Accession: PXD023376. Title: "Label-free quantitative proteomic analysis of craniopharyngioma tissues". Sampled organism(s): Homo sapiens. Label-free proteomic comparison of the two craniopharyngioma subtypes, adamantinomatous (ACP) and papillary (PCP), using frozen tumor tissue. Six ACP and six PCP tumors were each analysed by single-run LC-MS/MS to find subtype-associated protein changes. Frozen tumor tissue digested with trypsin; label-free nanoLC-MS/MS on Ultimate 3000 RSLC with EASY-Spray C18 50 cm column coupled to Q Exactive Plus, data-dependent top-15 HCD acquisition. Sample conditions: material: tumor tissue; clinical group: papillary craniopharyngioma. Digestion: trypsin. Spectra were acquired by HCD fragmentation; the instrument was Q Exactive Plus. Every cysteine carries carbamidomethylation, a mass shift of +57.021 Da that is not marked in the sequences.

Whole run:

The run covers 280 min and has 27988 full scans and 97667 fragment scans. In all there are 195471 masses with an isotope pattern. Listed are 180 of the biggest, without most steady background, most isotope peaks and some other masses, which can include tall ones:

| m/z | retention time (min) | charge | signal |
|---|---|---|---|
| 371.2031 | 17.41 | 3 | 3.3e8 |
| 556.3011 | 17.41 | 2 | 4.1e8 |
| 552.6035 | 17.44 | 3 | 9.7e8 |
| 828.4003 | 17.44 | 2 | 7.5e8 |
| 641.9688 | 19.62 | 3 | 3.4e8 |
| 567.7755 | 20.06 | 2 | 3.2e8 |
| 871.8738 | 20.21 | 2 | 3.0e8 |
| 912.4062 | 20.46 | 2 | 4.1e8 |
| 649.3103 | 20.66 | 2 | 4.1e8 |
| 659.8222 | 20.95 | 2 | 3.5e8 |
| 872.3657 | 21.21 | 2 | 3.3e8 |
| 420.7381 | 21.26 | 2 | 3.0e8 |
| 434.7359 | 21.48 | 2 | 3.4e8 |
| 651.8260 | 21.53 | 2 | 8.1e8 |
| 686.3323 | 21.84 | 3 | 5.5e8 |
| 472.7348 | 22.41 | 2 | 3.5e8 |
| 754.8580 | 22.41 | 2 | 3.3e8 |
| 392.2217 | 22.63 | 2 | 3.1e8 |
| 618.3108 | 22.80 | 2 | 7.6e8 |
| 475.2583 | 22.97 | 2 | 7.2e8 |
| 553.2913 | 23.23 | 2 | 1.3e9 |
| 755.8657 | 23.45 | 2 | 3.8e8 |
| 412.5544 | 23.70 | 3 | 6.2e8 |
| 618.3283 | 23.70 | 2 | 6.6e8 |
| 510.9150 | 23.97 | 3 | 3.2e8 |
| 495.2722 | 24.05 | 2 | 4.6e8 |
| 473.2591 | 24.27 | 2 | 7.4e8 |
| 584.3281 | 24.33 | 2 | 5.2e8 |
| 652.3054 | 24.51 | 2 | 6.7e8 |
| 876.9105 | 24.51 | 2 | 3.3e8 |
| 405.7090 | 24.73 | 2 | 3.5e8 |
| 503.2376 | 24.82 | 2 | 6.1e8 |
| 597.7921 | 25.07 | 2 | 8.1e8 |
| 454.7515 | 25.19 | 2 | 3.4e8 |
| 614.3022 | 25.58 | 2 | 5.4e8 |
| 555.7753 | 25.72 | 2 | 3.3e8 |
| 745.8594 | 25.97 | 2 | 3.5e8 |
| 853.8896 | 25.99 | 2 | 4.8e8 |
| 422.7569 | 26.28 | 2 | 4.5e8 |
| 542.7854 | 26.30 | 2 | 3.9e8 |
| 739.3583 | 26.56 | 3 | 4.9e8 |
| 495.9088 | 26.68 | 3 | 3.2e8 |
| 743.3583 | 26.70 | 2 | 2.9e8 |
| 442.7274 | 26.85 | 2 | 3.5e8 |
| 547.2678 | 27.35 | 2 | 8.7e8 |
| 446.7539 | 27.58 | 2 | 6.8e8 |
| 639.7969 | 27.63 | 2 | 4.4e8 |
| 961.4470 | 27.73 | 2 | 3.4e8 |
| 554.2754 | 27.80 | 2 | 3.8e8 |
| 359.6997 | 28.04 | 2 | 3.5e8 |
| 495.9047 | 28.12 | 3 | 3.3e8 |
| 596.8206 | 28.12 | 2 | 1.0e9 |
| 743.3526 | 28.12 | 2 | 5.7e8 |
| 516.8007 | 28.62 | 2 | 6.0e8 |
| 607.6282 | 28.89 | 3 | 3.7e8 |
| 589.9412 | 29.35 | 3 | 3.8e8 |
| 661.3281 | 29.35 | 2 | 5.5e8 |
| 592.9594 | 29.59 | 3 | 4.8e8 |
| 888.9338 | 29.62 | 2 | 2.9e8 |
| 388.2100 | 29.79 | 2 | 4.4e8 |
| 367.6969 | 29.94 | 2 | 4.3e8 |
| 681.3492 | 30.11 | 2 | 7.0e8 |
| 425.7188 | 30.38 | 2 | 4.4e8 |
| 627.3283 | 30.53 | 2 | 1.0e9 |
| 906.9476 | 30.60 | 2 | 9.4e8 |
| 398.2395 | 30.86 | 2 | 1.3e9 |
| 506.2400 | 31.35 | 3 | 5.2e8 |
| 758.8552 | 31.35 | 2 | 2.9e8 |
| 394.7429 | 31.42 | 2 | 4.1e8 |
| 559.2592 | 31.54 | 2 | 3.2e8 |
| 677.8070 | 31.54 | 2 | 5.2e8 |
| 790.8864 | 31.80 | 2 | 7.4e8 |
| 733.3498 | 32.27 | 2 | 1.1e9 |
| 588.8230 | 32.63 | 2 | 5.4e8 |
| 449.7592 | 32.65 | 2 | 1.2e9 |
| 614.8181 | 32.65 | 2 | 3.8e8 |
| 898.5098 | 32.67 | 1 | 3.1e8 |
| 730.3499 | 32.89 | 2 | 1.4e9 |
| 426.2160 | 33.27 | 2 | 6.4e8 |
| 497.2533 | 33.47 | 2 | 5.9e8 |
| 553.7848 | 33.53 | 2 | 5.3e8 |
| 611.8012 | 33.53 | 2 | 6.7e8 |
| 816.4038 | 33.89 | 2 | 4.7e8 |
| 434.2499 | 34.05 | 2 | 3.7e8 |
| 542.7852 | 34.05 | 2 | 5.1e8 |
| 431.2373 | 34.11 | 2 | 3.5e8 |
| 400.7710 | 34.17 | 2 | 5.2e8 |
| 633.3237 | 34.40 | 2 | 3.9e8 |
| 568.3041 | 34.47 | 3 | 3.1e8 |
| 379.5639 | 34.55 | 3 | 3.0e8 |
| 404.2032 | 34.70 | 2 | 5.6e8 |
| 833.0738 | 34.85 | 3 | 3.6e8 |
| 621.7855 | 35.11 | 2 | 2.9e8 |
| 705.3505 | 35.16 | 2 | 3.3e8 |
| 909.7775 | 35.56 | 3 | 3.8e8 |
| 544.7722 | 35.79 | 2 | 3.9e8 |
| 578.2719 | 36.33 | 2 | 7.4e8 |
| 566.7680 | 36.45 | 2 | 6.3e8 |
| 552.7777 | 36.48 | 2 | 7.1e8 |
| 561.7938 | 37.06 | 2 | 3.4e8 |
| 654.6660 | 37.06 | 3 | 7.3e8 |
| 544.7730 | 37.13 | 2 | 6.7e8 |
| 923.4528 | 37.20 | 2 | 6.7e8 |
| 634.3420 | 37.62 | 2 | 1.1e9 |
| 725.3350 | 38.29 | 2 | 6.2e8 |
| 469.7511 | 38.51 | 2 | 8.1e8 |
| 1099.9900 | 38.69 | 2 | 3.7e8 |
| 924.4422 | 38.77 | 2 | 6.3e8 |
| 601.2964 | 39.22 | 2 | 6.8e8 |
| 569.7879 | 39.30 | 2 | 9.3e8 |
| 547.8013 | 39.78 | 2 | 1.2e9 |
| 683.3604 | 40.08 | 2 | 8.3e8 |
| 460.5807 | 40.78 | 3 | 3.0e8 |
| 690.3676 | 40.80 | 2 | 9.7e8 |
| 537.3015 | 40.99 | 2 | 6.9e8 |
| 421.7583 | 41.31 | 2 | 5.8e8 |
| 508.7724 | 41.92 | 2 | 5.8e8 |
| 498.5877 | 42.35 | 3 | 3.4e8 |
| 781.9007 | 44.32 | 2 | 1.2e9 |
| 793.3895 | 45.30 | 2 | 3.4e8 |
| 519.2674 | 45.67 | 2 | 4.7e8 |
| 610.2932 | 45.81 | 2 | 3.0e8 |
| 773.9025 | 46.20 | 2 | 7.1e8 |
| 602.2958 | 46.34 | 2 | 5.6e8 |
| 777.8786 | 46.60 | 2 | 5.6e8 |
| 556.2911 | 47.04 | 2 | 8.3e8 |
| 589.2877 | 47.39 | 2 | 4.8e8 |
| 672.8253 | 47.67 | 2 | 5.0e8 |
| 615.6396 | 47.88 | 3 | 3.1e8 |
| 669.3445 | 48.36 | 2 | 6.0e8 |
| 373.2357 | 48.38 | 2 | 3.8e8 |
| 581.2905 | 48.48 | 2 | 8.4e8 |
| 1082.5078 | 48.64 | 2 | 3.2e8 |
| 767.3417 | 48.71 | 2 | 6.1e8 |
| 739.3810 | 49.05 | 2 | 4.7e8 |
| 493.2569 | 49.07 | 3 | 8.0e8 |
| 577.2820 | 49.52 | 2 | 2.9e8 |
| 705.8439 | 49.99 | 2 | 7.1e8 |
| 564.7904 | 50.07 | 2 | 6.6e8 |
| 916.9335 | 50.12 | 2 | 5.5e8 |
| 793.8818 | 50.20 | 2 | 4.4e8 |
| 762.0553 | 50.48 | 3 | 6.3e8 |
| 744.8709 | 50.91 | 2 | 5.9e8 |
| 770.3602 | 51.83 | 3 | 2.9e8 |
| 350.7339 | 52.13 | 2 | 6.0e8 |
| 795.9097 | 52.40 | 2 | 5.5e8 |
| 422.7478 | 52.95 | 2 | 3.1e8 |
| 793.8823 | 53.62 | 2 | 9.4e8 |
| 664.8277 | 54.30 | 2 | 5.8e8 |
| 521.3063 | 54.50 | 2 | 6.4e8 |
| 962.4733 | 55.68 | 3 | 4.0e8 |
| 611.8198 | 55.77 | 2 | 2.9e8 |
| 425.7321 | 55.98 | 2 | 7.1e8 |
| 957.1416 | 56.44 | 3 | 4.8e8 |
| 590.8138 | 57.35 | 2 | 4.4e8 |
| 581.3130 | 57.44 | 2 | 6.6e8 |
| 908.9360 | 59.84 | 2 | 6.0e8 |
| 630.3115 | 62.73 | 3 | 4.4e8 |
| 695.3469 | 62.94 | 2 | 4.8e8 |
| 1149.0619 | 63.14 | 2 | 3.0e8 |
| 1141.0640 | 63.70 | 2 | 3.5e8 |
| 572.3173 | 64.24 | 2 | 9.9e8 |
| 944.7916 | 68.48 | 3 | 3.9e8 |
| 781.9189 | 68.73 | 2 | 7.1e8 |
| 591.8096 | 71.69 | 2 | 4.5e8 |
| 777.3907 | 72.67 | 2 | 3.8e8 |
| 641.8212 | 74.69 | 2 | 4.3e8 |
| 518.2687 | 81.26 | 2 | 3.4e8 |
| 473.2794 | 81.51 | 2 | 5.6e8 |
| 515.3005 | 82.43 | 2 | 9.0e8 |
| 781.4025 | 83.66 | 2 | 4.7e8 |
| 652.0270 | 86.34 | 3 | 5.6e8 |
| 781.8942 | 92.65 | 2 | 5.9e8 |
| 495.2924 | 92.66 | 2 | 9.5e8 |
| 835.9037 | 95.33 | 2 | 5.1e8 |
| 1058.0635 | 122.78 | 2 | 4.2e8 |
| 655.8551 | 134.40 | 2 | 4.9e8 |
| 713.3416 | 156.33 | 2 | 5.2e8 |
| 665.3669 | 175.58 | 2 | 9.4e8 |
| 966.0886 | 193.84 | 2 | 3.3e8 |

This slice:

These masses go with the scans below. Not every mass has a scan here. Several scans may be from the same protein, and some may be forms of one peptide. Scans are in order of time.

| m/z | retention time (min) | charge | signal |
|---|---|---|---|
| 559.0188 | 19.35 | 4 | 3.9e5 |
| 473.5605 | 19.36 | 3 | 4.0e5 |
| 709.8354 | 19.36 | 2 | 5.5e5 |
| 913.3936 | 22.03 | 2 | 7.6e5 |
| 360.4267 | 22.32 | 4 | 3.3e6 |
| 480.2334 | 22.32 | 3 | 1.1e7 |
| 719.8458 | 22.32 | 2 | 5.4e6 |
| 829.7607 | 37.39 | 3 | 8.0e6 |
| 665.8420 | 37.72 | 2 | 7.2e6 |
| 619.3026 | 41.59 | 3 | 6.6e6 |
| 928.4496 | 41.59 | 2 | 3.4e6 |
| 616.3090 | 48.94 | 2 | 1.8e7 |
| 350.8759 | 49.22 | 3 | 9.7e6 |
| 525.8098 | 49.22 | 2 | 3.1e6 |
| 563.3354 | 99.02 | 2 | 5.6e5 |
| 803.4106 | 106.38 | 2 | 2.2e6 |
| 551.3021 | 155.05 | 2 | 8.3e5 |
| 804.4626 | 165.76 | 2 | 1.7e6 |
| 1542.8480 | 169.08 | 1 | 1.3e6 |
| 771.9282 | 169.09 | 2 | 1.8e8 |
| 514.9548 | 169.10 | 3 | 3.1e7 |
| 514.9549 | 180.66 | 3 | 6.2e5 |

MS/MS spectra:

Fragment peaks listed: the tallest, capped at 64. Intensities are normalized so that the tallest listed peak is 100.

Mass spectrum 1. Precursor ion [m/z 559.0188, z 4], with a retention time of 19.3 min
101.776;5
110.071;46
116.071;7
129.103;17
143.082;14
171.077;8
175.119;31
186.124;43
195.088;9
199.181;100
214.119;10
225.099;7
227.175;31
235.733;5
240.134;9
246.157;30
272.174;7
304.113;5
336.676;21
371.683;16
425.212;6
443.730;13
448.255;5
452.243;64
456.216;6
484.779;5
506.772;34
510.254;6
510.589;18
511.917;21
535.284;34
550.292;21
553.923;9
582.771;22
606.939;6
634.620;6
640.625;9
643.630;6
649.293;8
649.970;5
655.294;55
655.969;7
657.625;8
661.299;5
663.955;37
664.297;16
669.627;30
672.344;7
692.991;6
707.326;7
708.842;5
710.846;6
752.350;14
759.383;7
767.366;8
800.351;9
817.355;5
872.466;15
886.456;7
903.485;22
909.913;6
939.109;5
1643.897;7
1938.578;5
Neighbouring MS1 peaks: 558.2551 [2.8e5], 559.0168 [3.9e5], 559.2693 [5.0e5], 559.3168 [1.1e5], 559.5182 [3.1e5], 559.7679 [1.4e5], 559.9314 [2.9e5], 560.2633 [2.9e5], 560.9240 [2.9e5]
Peptide call: LLSTDASHSRGSSSSSHSSSVR picked at isotope +1, 0.55; LLSTDASHSR(cit)GSSSSSHSSSVR, 0.30
Deamidation and a 13C precursor both add about 1 Da.
Peak assignments for the first candidate: 110.071 imm H, 175.119 y1, 199.181 a2, 227.175 b2, 304.113 int. STD, 336.676 y6^2+, 371.683 y7-NH3^2+, 448.255 y4, 535.284 y5, 582.771 y12^2+, 672.344 y6, 759.383 y7

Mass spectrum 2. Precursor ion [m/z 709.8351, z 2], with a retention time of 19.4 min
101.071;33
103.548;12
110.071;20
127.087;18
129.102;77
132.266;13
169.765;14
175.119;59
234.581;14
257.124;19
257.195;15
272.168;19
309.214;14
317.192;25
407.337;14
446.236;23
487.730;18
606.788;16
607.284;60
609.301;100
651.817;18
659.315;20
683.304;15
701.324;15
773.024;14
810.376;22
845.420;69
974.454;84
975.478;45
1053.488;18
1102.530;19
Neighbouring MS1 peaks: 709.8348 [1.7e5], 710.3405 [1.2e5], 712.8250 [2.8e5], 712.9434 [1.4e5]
Peptide call: TSQQEHVYEAAR, 0.99
Peak assignments: 101.071 imm Q, 110.071 imm H, 175.119 y1, 257.124 int. QQ, 317.192 y3, 446.236 y4, 487.730 y8^2+, 606.788 y10-H2O^2+, 607.284 y10-NH3^2+, 609.301 y5, 659.315 y11^2+, 701.324 p-NH3^2+, 810.376 b7, 845.420 y7, 974.454 y8, 1102.530 y9

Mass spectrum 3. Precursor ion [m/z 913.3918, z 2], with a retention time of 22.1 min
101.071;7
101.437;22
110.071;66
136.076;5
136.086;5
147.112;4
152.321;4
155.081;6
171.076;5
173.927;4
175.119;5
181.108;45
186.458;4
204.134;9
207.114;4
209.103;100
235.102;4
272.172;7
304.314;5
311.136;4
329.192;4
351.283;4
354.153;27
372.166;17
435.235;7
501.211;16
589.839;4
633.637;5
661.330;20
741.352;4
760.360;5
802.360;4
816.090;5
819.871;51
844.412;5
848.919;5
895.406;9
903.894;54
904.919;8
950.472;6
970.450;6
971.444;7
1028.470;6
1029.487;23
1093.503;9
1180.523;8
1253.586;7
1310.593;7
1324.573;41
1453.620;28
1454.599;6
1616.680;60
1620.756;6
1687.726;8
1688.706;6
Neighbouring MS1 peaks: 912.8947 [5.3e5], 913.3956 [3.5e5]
Peptide call: HAYEGSSSGNSSPEYPR picked at isotope +1, 0.99
Peak assignments: 110.071 imm H, 136.076 imm Y, 175.119 y1, 181.108 a2, 209.103 b2, 272.172 y2, 354.153 b3-H2O, 372.166 b3, 435.235 y3, 501.211 b4, 661.330 y5, 903.894 p-H2O^2+, 1180.523 y11, 1324.573 y13, 1453.620 y14, 1616.680 y15, 1687.726 y16

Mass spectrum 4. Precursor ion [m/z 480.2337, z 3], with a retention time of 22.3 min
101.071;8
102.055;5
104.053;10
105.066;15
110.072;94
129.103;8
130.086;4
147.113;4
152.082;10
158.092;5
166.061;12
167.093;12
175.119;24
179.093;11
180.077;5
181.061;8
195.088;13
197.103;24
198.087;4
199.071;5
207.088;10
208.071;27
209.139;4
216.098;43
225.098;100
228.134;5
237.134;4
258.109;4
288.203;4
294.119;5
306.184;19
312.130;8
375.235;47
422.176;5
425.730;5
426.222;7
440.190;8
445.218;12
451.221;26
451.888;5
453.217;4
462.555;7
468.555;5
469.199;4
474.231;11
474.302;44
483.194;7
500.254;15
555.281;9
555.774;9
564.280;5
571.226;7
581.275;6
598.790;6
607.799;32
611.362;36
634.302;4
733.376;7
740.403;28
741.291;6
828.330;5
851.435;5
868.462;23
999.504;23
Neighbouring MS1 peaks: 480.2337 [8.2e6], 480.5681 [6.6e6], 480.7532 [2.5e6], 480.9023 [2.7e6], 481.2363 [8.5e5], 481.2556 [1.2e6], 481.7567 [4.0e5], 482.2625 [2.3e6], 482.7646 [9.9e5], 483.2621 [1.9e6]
Peptide call: SHSQMQEHVSLR, 0.99
Peak assignments: 101.071 imm Q, 102.055 imm E, 104.053 imm M, 110.072 imm H, 158.092 y1-NH3, 175.119 y1, 197.103 a2, 198.087 int. SQ-H2O, 207.088 b2-H2O, 209.139 int. HV-CO, 216.098 int. SQ, 225.098 b2, 237.134 int. HV, 258.109 int. QE, 288.203 y2, 294.119 b3-H2O, 306.184 y5^2+, 312.130 b3, 375.235 y3, 422.176 b4-H2O, 425.730 y7-H2O^2+, 426.222 y7-NH3^2+, 440.190 b4, 451.221 y11^3+, 474.231 p-H2O^3+, 474.302 y4, 483.194 b8^2+, 500.254 y8^2+, 555.281 y9-H2O^2+, 555.774 y9-NH3^2+, 564.280 y9^2+, 571.226 b5, 598.790 y10-H2O^2+, 607.799 y10^2+, 611.362 y5, 740.403 y6, 828.330 b7, 851.435 y7-NH3, 868.462 y7, 999.504 y8

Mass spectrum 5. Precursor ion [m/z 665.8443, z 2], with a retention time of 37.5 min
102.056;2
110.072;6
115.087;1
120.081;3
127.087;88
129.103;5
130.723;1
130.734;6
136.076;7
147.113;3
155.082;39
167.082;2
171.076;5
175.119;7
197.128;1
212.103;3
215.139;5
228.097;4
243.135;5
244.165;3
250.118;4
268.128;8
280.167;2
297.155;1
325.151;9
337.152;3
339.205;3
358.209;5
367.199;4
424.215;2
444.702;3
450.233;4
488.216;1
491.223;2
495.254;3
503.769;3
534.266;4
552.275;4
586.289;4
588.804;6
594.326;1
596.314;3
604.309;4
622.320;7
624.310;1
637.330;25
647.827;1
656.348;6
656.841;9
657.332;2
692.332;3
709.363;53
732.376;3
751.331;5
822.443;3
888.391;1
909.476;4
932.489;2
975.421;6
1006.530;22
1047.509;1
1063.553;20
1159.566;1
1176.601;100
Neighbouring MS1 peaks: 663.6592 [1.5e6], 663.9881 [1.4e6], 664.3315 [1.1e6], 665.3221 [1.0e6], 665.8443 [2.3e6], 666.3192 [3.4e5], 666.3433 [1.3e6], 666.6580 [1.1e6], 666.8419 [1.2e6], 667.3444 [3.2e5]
Peptide call: GPP(ox)GPSIP(ox)GPP(ox)GPR, 0.65
Peak assignments: 127.087 a2, 155.082 b2, 171.076 int. P(ox)G, 175.119 y1, 250.118 b3-H2O, 268.128 b3, 297.155 a4, 325.151 b4, 491.223 b6-H2O, 495.254 y10-NH3^2+, 503.769 y10^2+, 588.804 y12^2+, 594.326 a7, 596.314 y6, 604.309 b7-H2O, 622.320 b7, 637.330 y13^2+, 656.841 p-H2O^2+, 657.332 p-NH3^2+, 692.332 y7-NH3, 709.363 y7, 822.443 y8, 909.476 y9, 1006.530 y10, 1063.553 y11, 1159.566 y12-NH3, 1176.601 y12

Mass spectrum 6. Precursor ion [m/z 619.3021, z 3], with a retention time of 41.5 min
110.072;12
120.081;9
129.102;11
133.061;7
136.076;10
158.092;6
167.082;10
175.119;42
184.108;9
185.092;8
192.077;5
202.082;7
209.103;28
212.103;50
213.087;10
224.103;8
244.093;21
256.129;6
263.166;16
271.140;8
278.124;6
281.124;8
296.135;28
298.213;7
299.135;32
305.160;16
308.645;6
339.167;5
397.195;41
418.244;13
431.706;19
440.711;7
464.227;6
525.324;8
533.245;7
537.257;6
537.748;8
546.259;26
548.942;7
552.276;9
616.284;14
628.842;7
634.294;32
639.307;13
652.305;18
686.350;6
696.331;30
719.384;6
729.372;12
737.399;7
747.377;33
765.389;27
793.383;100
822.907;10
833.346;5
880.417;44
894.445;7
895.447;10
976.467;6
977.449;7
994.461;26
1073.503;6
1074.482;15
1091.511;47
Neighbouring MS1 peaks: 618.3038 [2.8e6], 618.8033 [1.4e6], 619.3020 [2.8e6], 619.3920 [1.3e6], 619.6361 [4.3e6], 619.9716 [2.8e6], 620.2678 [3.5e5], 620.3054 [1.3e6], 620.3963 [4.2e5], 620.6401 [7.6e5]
Peptide call: AHSPASTLPNSPGSTFER, 0.99
Peak assignments: 110.072 imm H, 120.081 imm F, 158.092 y1-NH3, 167.082 int. SP-H2O, 175.119 y1, 184.108 int. PN-CO, 185.092 int. SP, 202.082 int. NS, 209.103 b2, 212.103 int. PN, 256.129 int. SPA, 278.124 b3-H2O, 281.124 int. PNS-H2O, 296.135 b3, 299.135 int. PNS, 397.195 y7^2+, 431.706 y8-H2O^2+, 440.711 y8^2+, 464.227 b5, 533.245 b6-H2O, 537.257 y10-H2O^2+, 537.748 y10-NH3^2+, 546.259 y10^2+, 552.276 y4, 634.294 b7-H2O, 639.307 y5, 652.305 b7, 696.331 y6, 737.399 a8, 747.377 b8-H2O, 765.389 b8, 793.383 y7, 880.417 y8, 994.461 y9, 1073.503 y10-H2O, 1074.482 y10-NH3, 1091.511 y10

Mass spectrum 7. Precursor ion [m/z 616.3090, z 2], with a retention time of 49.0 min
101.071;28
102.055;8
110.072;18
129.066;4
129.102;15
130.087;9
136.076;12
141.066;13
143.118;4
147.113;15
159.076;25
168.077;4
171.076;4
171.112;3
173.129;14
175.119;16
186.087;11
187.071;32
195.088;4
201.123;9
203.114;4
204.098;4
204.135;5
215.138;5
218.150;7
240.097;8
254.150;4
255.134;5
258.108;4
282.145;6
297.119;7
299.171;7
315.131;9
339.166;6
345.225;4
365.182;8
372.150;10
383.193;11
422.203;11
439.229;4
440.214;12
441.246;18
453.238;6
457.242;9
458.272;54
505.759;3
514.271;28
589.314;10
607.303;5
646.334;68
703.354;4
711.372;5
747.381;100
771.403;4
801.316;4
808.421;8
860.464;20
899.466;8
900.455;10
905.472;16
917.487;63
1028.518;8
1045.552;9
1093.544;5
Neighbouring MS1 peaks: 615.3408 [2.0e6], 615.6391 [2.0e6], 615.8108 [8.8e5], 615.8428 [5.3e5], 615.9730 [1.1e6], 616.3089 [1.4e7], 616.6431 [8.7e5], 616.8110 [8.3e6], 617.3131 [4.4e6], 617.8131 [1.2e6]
Peptide call: GEQGLTGMP(ox)GIR, 0.98
Peak assignments: 101.071 imm Q, 102.055 imm E, 143.118 int. GL-CO, 159.076 a2, 171.076 int. P(ox)G, 171.112 int. GL, 175.119 y1, 186.087 int. QG, 187.071 b2, 215.138 int. LT, 240.097 int. EQ-H2O, 258.108 int. EQ, 297.119 b3-H2O, 299.171 int. QGL, 315.131 b3, 345.225 y3, 372.150 b4, 441.246 y4-NH3, 458.272 y4, 514.271 y10-H2O^2+, 589.314 y5, 607.303 p-H2O^2+, 646.334 y6, 747.381 y7, 860.464 y8, 900.455 y9-NH3, 917.487 y9, 1028.518 y10-NH3, 1045.552 y10

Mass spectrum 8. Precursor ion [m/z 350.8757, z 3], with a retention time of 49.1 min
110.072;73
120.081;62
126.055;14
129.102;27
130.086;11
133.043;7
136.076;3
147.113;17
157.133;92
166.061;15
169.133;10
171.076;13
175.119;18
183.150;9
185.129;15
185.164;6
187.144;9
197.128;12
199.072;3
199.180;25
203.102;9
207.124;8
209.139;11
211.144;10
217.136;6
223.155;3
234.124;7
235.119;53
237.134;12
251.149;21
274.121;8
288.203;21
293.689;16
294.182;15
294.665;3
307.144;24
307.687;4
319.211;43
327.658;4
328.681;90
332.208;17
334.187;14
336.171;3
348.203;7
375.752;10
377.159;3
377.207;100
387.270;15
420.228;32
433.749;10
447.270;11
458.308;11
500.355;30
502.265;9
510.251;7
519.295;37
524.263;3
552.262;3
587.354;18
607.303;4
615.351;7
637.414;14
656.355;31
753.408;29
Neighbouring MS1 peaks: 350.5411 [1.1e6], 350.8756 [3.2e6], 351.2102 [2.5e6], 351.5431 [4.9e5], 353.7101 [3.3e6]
Peptide call: ALLPHVLCK, 0.99
Peak assignments: 110.072 imm H, 129.102 y1-H2O, 130.086 y1-NH3, 133.043 imm C(cam), 147.113 y1, 157.133 a2, 183.150 int. LP-CO, 185.129 b2, 207.124 int. PH-CO, 209.139 int. HV-CO, 211.144 int. LP, 235.119 int. PH, 237.134 int. HV, 274.121 int. LC, 307.144 y2, 328.681 y5^2+, 334.187 int. PHV, 348.203 int. LPH, 377.207 y6^2+, 420.228 y3, 433.749 y7^2+, 447.270 int. LPHV, 502.265 y4-NH3, 510.251 int. HVLC, 519.295 y4, 607.303 int. PHVLC, 656.355 y5, 753.408 y6

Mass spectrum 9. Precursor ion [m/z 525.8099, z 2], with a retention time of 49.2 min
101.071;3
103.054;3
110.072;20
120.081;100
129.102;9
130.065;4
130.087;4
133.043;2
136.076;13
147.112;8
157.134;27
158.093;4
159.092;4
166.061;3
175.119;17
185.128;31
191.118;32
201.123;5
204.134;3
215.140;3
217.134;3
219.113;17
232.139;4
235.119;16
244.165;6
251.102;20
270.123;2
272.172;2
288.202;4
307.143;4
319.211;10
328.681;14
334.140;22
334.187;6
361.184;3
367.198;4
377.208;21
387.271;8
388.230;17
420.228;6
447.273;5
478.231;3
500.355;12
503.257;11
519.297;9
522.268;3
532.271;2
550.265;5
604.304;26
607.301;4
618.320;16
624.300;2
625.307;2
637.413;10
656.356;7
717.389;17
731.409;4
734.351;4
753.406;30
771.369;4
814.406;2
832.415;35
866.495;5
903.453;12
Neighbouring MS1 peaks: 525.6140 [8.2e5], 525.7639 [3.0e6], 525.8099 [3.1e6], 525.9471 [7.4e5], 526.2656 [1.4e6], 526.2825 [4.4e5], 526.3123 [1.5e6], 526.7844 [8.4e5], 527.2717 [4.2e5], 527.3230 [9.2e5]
The same neutral mass as scan 8, at another charge and at about the same time. Recurring here: that scan's y1, y2, y3, y4, y5, y5^2+, y6 and y6^2+.
Peptide call: ALLPHVLCK, 0.99
Peak assignments: 110.072 imm H, 129.102 y1-H2O, 130.087 y1-NH3, 133.043 imm C(cam), 147.112 y1, 157.134 a2, 185.128 b2, 307.143 y2, 328.681 y5^2+, 334.187 int. PHV, 377.208 y6^2+, 420.228 y3, 447.273 int. LPHV, 519.297 y4, 607.301 int. PHVLC, 656.356 y5, 753.406 y6, 866.495 y7
Probably mixed in: FADLTDAAAR (2+, m/z 525.76): 175.119 y1, 219.113 b2, 334.140 b3, 388.230 y4, 503.257 y5, 604.304 y6, 717.389 y7, 832.415 y8, 903.453 y9

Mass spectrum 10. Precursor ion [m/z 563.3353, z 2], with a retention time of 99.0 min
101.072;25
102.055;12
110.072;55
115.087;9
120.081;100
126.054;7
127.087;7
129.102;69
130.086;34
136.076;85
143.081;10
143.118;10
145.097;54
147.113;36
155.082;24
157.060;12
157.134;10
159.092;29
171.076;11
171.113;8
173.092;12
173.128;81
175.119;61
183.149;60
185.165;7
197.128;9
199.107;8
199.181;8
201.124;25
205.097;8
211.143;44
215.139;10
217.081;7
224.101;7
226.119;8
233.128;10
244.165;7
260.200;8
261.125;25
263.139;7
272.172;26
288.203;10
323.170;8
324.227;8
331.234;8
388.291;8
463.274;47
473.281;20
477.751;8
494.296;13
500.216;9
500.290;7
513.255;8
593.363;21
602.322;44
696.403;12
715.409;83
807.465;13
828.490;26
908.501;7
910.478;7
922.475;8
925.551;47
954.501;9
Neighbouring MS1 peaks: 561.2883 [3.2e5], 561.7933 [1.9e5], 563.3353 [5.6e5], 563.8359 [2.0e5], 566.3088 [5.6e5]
Peptide call: SLPLLEGQIR, 0.99
Peak assignments: 101.072 imm Q, 102.055 imm E, 173.128 a2, 175.119 y1, 201.124 b2, 288.203 y2, 324.227 int. LPL, 463.274 y8^2+, 473.281 y4, 602.322 y5, 715.409 y6, 828.490 y7, 925.551 y8

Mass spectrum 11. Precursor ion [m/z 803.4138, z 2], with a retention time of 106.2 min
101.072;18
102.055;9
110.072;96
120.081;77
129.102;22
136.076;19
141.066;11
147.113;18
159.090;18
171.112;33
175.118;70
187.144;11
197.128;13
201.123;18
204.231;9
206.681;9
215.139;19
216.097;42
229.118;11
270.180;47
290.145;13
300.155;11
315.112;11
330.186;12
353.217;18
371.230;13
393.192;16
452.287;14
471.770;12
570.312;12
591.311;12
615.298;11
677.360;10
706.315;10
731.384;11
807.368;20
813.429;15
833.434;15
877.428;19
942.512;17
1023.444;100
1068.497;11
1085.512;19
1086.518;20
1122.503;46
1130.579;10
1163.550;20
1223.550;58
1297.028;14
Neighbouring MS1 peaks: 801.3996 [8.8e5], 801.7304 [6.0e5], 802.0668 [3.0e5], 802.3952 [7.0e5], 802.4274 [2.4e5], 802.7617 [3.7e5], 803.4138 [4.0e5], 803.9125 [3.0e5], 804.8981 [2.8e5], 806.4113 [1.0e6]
Peptide call: LGVLTVTDTTPDSMR, 0.99
Peak assignments: 171.112 b2, 175.118 y1, 270.180 b3, 300.155 int. TTP, 371.230 int. GVLT, 393.192 y3, 706.315 y6, 807.368 y7, 1023.444 y9, 1122.503 y10, 1223.550 y11

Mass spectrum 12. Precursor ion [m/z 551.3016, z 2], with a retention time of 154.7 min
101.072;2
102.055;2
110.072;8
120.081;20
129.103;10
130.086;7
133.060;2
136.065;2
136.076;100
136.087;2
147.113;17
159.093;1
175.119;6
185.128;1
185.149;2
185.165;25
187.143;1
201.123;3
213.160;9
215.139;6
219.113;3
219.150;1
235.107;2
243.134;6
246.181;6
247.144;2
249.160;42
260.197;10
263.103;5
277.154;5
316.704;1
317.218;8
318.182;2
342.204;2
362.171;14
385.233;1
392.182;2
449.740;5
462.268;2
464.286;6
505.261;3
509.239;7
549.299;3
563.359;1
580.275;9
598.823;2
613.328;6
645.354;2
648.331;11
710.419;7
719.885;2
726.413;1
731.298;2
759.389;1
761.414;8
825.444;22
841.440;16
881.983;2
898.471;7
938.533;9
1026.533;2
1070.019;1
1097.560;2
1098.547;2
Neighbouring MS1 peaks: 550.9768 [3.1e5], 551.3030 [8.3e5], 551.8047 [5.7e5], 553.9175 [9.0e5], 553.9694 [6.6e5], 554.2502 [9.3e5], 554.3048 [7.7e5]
Peptide call: YLDFVFAVK, 0.99
Peak assignments: 120.081 imm F, 129.103 y1-H2O, 130.086 y1-NH3, 136.076 imm Y, 147.113 y1, 219.113 int. FA, 219.150 int. FV-CO, 235.107 int. DF-CO, 246.181 y2, 247.144 int. FV, 249.160 a2, 263.103 int. DF, 277.154 b2, 317.218 y3, 318.182 int. VFA, 362.171 int. DFV, 392.182 b3, 464.286 y4, 509.239 int. DFVF, 563.359 y5, 710.419 y6, 825.444 y7, 938.533 y8

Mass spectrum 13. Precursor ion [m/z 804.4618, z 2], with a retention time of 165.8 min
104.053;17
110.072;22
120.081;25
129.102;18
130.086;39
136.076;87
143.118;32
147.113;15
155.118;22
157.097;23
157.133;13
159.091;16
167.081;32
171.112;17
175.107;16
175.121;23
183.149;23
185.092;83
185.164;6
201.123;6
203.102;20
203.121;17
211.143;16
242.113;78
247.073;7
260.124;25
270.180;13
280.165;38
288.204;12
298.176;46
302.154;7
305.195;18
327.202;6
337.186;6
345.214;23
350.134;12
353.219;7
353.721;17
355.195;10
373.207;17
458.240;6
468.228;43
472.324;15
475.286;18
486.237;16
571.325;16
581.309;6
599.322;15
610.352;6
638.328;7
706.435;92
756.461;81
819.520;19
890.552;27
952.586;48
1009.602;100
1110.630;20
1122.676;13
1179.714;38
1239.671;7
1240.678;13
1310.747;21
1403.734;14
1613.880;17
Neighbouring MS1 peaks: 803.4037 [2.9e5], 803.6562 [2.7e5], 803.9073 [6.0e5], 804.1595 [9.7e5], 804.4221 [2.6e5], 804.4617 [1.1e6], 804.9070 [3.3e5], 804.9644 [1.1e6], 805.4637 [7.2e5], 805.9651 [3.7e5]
Peptide call: PSIMGIGPVPAISGALK, 0.99
Peak assignments: 104.053 imm M, 129.102 y1-H2O, 130.086 y1-NH3, 143.118 int. GI-CO, 147.113 y1, 157.097 a2, 167.081 b2-H2O, 171.112 int. GI, 185.092 b2, 201.123 int. SI, 270.180 a3, 280.165 b3-H2O, 298.176 b3, 302.154 int. IMG, 458.240 a5, 468.228 b5-H2O, 475.286 y5, 486.237 b5, 571.325 a6, 581.309 b6-H2O, 599.322 b6, 638.328 b7-H2O, 756.461 y8, 952.586 y10, 1009.602 y11, 1122.676 y12, 1179.714 y13, 1310.747 y14

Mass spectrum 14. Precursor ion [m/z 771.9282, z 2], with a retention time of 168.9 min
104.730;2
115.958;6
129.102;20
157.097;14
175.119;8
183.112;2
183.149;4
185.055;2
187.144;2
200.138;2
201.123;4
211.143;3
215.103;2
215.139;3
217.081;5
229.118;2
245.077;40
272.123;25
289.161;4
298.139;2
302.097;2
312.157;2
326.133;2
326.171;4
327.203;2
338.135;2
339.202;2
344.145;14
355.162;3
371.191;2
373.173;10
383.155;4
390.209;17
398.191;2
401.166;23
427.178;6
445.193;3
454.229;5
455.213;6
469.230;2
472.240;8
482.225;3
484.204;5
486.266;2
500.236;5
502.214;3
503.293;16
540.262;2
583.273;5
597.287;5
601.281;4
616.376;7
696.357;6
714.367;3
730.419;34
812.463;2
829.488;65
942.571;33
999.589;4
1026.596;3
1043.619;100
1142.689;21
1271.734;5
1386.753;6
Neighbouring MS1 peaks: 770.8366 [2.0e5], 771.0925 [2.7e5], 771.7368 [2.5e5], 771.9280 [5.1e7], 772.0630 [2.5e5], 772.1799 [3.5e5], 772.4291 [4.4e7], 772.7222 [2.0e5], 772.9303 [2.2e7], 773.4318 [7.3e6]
Peptide call: GVDEVTIVNILTNR, 0.99
Peak assignments: 129.102 a2, 157.097 b2, 175.119 y1, 183.112 int. VT-H2O, 187.144 int. TI-CO, 201.123 int. VT, 215.103 int. VD, 215.139 int. TI, 217.081 int. DE-CO, 229.118 int. EV, 245.077 int. DE, 272.123 b3, 289.161 y2, 326.133 int. VDE-H2O, 327.203 int. IVN, 344.145 int. VDE, 373.173 a4, 383.155 b4-H2O, 390.209 y3, 401.166 b4, 445.193 int. DEVT, 472.240 a5, 482.225 b5-H2O, 486.266 y4-NH3, 500.236 b5, 503.293 y4, 583.273 b6-H2O, 601.281 b6, 616.376 y5, 696.357 b7-H2O, 714.367 b7, 730.419 y6, 812.463 y7-NH3, 829.488 y7, 942.571 y8, 1026.596 y9-NH3, 1043.619 y9, 1142.689 y10, 1271.734 y11, 1386.753 y12

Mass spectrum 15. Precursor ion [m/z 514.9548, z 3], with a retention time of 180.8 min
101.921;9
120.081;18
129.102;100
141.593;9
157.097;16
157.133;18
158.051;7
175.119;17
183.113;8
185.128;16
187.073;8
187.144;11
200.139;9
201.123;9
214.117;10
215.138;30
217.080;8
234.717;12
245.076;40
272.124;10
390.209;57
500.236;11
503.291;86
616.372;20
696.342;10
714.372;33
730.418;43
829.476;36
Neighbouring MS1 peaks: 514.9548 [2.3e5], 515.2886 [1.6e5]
The same neutral mass as scan 14, in a different charge state, but 12 min later. Shared peaks include that scan's b5, b7, y1, y3, y4, y5, y6 and y7.
Peptide call: GVDEVTIVNILTNR, 0.99
Peak assignments: 129.102 a2, 157.097 b2, 175.119 y1, 183.113 int. VT-H2O, 187.144 int. TI-CO, 201.123 int. VT, 214.117 int. VN, 215.138 int. TI, 217.080 int. DE-CO, 245.076 int. DE, 272.124 b3, 390.209 y3, 500.236 b5, 503.291 y4, 616.372 y5, 714.372 b7, 730.418 y6, 829.476 y7

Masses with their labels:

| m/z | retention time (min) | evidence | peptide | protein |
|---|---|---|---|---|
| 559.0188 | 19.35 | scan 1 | LLSTDASHSRGSSSSSHSSSVR picked at isotope +1 (uncertain) | COL17A1 |
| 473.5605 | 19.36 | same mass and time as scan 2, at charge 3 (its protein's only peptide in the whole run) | TSQQEHVYEAAR | VSIG4 (rests on one peptide) |
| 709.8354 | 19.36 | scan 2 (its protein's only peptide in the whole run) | TSQQEHVYEAAR | VSIG4 (rests on one peptide) |
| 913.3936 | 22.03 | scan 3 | HAYEGSSSGNSSPEYPR picked at isotope +1 | COL17A1 |
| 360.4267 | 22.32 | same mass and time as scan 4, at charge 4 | SHSQMQEHVSLR | COL6A1 |
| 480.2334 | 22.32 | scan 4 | SHSQMQEHVSLR | COL6A1 |
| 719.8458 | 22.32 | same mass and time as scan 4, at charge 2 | SHSQMQEHVSLR | COL6A1 |
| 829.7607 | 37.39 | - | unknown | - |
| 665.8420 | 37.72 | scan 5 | GPP(ox)GPSIP(ox)GPP(ox)GPR (uncertain) | COL17A1, if the peptide is right |
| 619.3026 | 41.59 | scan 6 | AHSPASTLPNSPGSTFER | COL17A1 |
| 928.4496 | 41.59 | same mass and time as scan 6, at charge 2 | AHSPASTLPNSPGSTFER | COL17A1 |
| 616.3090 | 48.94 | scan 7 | GEQGLTGMP(ox)GIR | COL17A1 |
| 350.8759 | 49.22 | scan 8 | ALLPHVLCK | HNRNPUL2 |
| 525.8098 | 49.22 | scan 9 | ALLPHVLCK | HNRNPUL2 |
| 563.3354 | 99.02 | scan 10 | SLPLLEGQIR | MX2 |
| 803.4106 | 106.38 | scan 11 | LGVLTVTDTTPDSMR | TNXB (or a close relative) |
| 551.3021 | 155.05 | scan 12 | YLDFVFAVK | LAMP2 |
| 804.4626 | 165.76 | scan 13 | PSIMGIGPVPAISGALK | ACAA2 |
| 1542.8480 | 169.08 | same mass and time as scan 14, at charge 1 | GVDEVTIVNILTNR | ANXA2 |
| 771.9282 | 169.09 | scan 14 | GVDEVTIVNILTNR | ANXA2 |
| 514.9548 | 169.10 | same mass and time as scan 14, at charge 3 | GVDEVTIVNILTNR | ANXA2 |
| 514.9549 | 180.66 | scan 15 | GVDEVTIVNILTNR | ANXA2 |

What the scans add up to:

- Scans 1, 3, 6 and 7: 4 peptides of Collagen alpha-1(XVII) chain (COL17A1, Q9UMD9). These scans cover residues 83-100, 107-123, 755-766 and 1281-1302 of its 1497 residues. Scan 5 may belong here too.